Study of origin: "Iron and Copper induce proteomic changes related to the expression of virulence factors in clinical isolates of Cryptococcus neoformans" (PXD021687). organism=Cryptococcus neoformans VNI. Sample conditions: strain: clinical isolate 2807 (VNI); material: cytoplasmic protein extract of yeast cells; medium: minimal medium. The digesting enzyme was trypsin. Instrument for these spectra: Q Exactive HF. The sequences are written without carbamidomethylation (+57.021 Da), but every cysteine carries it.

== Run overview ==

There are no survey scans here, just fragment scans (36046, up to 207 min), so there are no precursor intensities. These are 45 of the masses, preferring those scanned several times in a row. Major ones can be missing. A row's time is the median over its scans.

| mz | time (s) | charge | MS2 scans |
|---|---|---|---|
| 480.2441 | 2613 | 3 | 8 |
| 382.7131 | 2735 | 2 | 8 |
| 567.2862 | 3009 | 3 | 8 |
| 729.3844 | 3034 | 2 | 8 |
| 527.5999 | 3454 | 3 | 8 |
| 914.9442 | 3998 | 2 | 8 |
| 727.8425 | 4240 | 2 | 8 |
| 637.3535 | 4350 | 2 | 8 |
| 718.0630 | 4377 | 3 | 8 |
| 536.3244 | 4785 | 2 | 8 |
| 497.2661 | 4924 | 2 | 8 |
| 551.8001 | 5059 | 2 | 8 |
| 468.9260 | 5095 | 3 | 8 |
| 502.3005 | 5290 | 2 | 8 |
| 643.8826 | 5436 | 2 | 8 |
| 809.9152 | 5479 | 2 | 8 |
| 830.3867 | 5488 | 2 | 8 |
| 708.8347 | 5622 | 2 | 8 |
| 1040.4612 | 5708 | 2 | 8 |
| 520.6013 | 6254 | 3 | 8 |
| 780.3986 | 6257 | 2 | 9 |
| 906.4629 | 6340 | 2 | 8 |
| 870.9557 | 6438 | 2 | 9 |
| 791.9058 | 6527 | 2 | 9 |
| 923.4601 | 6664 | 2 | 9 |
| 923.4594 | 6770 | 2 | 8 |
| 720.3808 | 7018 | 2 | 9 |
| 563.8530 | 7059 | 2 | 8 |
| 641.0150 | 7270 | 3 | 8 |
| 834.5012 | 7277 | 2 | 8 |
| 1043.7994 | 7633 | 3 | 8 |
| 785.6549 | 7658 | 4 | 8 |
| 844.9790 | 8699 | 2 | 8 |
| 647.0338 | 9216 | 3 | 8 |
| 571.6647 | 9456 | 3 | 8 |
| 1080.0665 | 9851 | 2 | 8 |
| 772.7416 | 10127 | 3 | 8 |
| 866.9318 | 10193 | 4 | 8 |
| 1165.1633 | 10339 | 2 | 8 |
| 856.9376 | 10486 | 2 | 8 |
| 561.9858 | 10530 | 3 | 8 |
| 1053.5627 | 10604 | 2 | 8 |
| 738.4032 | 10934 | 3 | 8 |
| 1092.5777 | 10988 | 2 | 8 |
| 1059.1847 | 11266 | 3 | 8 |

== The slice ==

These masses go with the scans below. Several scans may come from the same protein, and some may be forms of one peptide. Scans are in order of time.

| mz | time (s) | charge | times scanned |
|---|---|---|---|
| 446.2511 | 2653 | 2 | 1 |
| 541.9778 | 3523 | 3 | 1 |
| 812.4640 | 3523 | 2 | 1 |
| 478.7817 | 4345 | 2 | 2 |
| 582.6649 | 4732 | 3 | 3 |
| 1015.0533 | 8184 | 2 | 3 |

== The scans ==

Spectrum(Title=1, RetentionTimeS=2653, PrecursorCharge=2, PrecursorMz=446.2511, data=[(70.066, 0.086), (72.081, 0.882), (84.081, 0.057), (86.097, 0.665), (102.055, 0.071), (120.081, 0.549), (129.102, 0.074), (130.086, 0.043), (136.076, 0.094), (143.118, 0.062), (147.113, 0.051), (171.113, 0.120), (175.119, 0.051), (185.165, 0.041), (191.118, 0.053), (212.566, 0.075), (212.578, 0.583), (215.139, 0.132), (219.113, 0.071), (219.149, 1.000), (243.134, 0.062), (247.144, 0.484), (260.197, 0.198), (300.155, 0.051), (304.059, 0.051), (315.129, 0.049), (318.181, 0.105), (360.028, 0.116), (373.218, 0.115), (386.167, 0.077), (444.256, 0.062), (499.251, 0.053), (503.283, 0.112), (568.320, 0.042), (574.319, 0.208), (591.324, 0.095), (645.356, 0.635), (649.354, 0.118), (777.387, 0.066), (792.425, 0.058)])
Leading candidate: VFAAGADIK
Confidence: near certain
Protein: Probable enoyl-CoA hydratase, mitochondrial (CNAG_04531, J9VZQ9)
Matched peaks:
219.149  a2
72.081  immonium V
86.097  immonium L/I
645.356  y7
120.081  immonium F
247.144  b2
574.319  y6
260.197  y2
503.283  y5
318.181  b3
129.102  y1-H2O
219.113  int(FA)
792.425  y8
84.081  immonium K-NH3
191.118  int(FA-CO)
147.113  y1
300.155  int(ADI)
315.129  int(AGAD)
130.086  y1-NH3

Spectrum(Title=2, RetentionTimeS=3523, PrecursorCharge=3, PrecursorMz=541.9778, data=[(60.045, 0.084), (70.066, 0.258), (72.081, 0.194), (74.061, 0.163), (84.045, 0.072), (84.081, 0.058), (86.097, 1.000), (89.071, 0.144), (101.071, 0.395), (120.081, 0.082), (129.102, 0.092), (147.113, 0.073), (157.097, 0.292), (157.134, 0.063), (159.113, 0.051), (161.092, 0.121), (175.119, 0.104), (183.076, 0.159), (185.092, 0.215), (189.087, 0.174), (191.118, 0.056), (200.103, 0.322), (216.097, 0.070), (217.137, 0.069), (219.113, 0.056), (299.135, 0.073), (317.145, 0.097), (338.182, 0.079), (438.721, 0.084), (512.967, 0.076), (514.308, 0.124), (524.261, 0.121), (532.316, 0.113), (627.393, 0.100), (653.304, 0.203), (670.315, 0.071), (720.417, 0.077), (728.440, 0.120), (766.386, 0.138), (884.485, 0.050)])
Leading candidate: SPSNNVAILTLNRPK
Confidence: very likely
Protein: Probable enoyl-CoA hydratase, mitochondrial (CNAG_04531, J9VZQ9)
Matched peaks:
86.097  immonium L/I
157.097  a2
70.066  immonium P
185.092  b2
72.081  immonium V
74.061  y1++
514.308  y4
728.440  y6
627.393  y5
129.102  y1-H2O
60.045  a1
720.417  y13++
512.967  y14+++
299.135  int(PSN)
147.113  y1
670.315  b7
84.081  immonium K-NH3
Likely also present: TSQIEWYR, 2+, precursor 541.77. Ions: y1 175.119, b2 189.087, b3 317.145, y2 338.182, y3 524.261, y4 653.304, y5 766.386

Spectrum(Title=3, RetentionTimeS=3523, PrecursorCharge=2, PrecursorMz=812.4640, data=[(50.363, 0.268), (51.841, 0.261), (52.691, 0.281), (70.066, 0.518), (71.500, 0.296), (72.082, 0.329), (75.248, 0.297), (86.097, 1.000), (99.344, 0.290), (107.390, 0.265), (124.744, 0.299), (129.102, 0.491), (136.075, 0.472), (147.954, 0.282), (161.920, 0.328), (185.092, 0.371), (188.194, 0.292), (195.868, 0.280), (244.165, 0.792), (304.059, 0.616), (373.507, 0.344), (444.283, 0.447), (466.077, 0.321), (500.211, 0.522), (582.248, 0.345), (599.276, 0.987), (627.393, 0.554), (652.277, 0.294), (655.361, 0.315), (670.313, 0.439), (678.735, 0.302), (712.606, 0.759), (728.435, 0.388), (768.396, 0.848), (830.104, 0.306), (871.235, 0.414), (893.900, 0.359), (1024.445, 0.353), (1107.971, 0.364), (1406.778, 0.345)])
The same neutral mass as scan 2, in a different charge state and at about the same time. Recurring here: scan 2's b2, b7, y5 and y6.
Leading candidate: SPSNNVAILTLNRPK
Confidence: near certain
Protein: Probable enoyl-CoA hydratase, mitochondrial (CNAG_04531, J9VZQ9)
Matched peaks:
86.097  immonium L/I
599.276  b6
244.165  y2
627.393  y5
500.211  b5
70.066  immonium P
129.102  y1-H2O
670.313  b7
728.435  y6
185.092  b2
582.248  b6-NH3
72.082  immonium V

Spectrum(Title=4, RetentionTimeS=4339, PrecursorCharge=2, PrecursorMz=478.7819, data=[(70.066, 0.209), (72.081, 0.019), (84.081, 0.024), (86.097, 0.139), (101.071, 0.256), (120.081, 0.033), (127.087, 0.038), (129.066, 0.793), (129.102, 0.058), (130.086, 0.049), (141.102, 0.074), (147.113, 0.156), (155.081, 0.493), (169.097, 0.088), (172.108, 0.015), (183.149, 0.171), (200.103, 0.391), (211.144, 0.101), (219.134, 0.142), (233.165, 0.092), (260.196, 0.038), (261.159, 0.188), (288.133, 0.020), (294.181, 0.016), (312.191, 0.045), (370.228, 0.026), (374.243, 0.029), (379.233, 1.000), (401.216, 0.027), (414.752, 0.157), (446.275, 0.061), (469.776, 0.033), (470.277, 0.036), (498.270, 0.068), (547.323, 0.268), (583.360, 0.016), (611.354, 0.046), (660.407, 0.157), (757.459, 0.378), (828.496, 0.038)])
Leading candidate: GAAGVAAALQK
Confidence: likely
Protein: BED-type domain-containing protein (CNAG_06822, J9VSG2), if the peptide is right
Matched peaks:
379.233  y8++
129.066  b2
200.103  b3
757.459  y8
101.071  a2
414.752  y9++
147.113  y1
86.097  immonium L/I
498.270  b7
129.102  y1-H2O
130.086  y1-NH3
828.496  y9
470.277  a7
469.776  parent-H2O++
84.081  immonium K-NH3
72.081  immonium V
172.108  a3

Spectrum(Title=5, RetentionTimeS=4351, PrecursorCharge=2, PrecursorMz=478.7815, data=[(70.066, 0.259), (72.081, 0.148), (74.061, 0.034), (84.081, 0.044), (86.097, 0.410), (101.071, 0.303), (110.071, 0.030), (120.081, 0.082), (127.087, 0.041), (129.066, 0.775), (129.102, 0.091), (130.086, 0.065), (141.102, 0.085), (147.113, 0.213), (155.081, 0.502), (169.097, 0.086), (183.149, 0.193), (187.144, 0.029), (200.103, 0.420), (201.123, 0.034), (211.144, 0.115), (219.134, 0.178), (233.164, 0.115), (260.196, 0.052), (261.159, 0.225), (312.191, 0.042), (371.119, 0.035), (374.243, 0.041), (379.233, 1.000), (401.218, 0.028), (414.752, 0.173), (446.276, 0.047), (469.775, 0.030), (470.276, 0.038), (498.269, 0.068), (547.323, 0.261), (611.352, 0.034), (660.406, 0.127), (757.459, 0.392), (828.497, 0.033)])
Leading candidate: GAAGVAAALQK
Confidence: likely
Protein: BED-type domain-containing protein (CNAG_06822, J9VSG2), if the peptide is right
Matched peaks:
379.233  y8++
129.066  b2
200.103  b3
86.097  immonium L/I
757.459  y8
101.071  a2
147.113  y1
414.752  y9++
72.081  immonium V
129.102  y1-H2O
498.269  b7
130.086  y1-NH3
84.081  immonium K-NH3
470.276  a7
828.497  y9
469.775  parent-H2O++

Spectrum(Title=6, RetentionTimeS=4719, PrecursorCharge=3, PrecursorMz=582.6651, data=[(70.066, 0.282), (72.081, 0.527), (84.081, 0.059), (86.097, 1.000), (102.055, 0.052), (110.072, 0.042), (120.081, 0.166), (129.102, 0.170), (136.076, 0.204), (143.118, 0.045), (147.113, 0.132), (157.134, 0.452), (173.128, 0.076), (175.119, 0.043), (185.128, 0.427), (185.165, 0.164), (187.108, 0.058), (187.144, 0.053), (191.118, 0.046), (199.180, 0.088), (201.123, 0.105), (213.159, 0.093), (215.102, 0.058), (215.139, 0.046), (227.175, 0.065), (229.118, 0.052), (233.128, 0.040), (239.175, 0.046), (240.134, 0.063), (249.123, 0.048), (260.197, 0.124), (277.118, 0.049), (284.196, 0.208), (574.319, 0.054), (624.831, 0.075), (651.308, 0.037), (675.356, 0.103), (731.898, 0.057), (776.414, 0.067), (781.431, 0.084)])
Compared with scan 1, this peptide measures about 854.49 Da heavier. The peaks in common include that scan's y1, y2 and y6.
Leading candidate: AIVITGGDKVFAAGADIK
Confidence: very likely
Protein: Probable enoyl-CoA hydratase, mitochondrial (CNAG_04531, J9VZQ9)
Matched peaks:
86.097  immonium L/I
72.081  immonium V
157.134  a2
185.128  b2
284.196  b3
129.102  y1-H2O
120.081  immonium F
185.165  int(IV-CO)
147.113  y1
260.197  y2
201.123  int(DI-CO)
675.356  y14++
213.159  int(IV)
781.431  y16++
624.831  y13++
84.081  immonium K-NH3
731.898  y15++
574.319  y6
187.144  int(IT-CO)
229.118  int(DI)
215.139  int(IT)

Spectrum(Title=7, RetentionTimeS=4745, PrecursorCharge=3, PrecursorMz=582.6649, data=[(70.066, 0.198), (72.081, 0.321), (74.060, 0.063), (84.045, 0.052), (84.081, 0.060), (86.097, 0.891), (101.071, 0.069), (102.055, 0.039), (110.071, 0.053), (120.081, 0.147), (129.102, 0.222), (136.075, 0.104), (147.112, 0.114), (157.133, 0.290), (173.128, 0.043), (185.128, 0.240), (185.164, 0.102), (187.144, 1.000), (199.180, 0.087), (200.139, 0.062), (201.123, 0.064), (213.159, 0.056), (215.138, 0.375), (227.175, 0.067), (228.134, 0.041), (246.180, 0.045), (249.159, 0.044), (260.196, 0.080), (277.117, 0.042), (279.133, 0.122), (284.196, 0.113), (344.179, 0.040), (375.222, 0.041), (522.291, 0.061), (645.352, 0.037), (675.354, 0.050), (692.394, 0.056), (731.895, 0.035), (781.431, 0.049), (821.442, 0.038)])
Same precursor as scan 6 and at about the same time. Recurring here: scan 6's b2, b3, y1, y2, y14++, y15++ and y16++.
Leading candidate: AIVITGGDKVFAAGADIK
Confidence: very likely
Protein: Probable enoyl-CoA hydratase, mitochondrial (CNAG_04531, J9VZQ9)
Matched peaks:
187.144  int(IT-CO)
86.097  immonium L/I
215.138  int(IT)
72.081  immonium V
157.133  a2
185.128  b2
129.102  y1-H2O
120.081  immonium F
147.112  y1
284.196  b3
185.164  int(IV-CO)
260.196  y2
74.060  y1++
84.081  immonium K-NH3
213.159  int(IV)
675.354  y14++
781.431  y16++
375.222  y3
645.352  y7
731.895  y15++

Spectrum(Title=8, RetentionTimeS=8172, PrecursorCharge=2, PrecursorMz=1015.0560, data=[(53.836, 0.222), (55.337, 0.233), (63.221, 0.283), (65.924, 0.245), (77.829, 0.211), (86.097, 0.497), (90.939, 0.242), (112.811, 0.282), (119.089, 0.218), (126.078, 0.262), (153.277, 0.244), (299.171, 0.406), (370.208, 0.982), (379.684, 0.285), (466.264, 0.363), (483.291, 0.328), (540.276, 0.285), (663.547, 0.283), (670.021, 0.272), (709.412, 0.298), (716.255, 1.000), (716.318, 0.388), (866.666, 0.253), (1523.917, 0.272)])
Leading candidate: ALNALSTPLFNALNAELEK
Confidence: toss-up
Protein: Probable enoyl-CoA hydratase, mitochondrial (CNAG_04531, J9VZQ9), if the peptide is right
Matched peaks:
370.208  b4
86.097  immonium L/I
299.171  b3
466.264  b5-NH3
483.291  b5

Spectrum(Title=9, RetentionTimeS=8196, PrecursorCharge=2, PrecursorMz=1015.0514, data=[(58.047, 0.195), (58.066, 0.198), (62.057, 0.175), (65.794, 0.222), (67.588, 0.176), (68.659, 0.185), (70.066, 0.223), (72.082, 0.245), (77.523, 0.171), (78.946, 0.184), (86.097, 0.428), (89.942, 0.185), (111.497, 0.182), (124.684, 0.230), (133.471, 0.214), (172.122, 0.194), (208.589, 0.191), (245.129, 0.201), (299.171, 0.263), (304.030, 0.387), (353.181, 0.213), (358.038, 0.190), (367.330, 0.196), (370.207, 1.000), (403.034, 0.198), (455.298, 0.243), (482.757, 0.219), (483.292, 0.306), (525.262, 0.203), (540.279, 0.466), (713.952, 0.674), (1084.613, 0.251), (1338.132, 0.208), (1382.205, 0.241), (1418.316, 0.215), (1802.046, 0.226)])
Leading candidate: ALNALSTPLFNALNAELEK
Confidence: toss-up
Protein: Probable enoyl-CoA hydratase, mitochondrial (CNAG_04531, J9VZQ9), if the peptide is right
Matched peaks:
370.207  b4
86.097  immonium L/I
483.292  b5
299.171  b3
455.298  a5
70.066  immonium P
353.181  b4-NH3

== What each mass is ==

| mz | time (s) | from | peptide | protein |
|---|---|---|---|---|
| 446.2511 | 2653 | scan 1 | VFAAGADIK | Probable enoyl-CoA hydratase, mitochondrial (J9VZQ9) |
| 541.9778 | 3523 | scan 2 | SPSNNVAILTLNRPK | Probable enoyl-CoA hydratase, mitochondrial (J9VZQ9) |
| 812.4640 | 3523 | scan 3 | SPSNNVAILTLNRPK | Probable enoyl-CoA hydratase, mitochondrial (J9VZQ9) |
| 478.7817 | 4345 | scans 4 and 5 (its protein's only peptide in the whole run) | GAAGVAAALQK (uncertain) | BED-type domain-containing protein (J9VSG2), if the peptide is right (rests on one peptide) |
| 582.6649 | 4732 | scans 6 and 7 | AIVITGGDKVFAAGADIK | Probable enoyl-CoA hydratase, mitochondrial (J9VZQ9) |
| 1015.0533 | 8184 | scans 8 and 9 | ALNALSTPLFNALNAELEK (uncertain) | Probable enoyl-CoA hydratase, mitochondrial (J9VZQ9), if the peptide is right |

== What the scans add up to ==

- Scans 1, 2, 3, 6 and 7: 3 peptides of Probable enoyl-CoA hydratase, mitochondrial (CNAG_04531, J9VZQ9). These scans cover residues 34-48 and 76-93 of its 283 residues. Scans 8 and 9 may belong here too.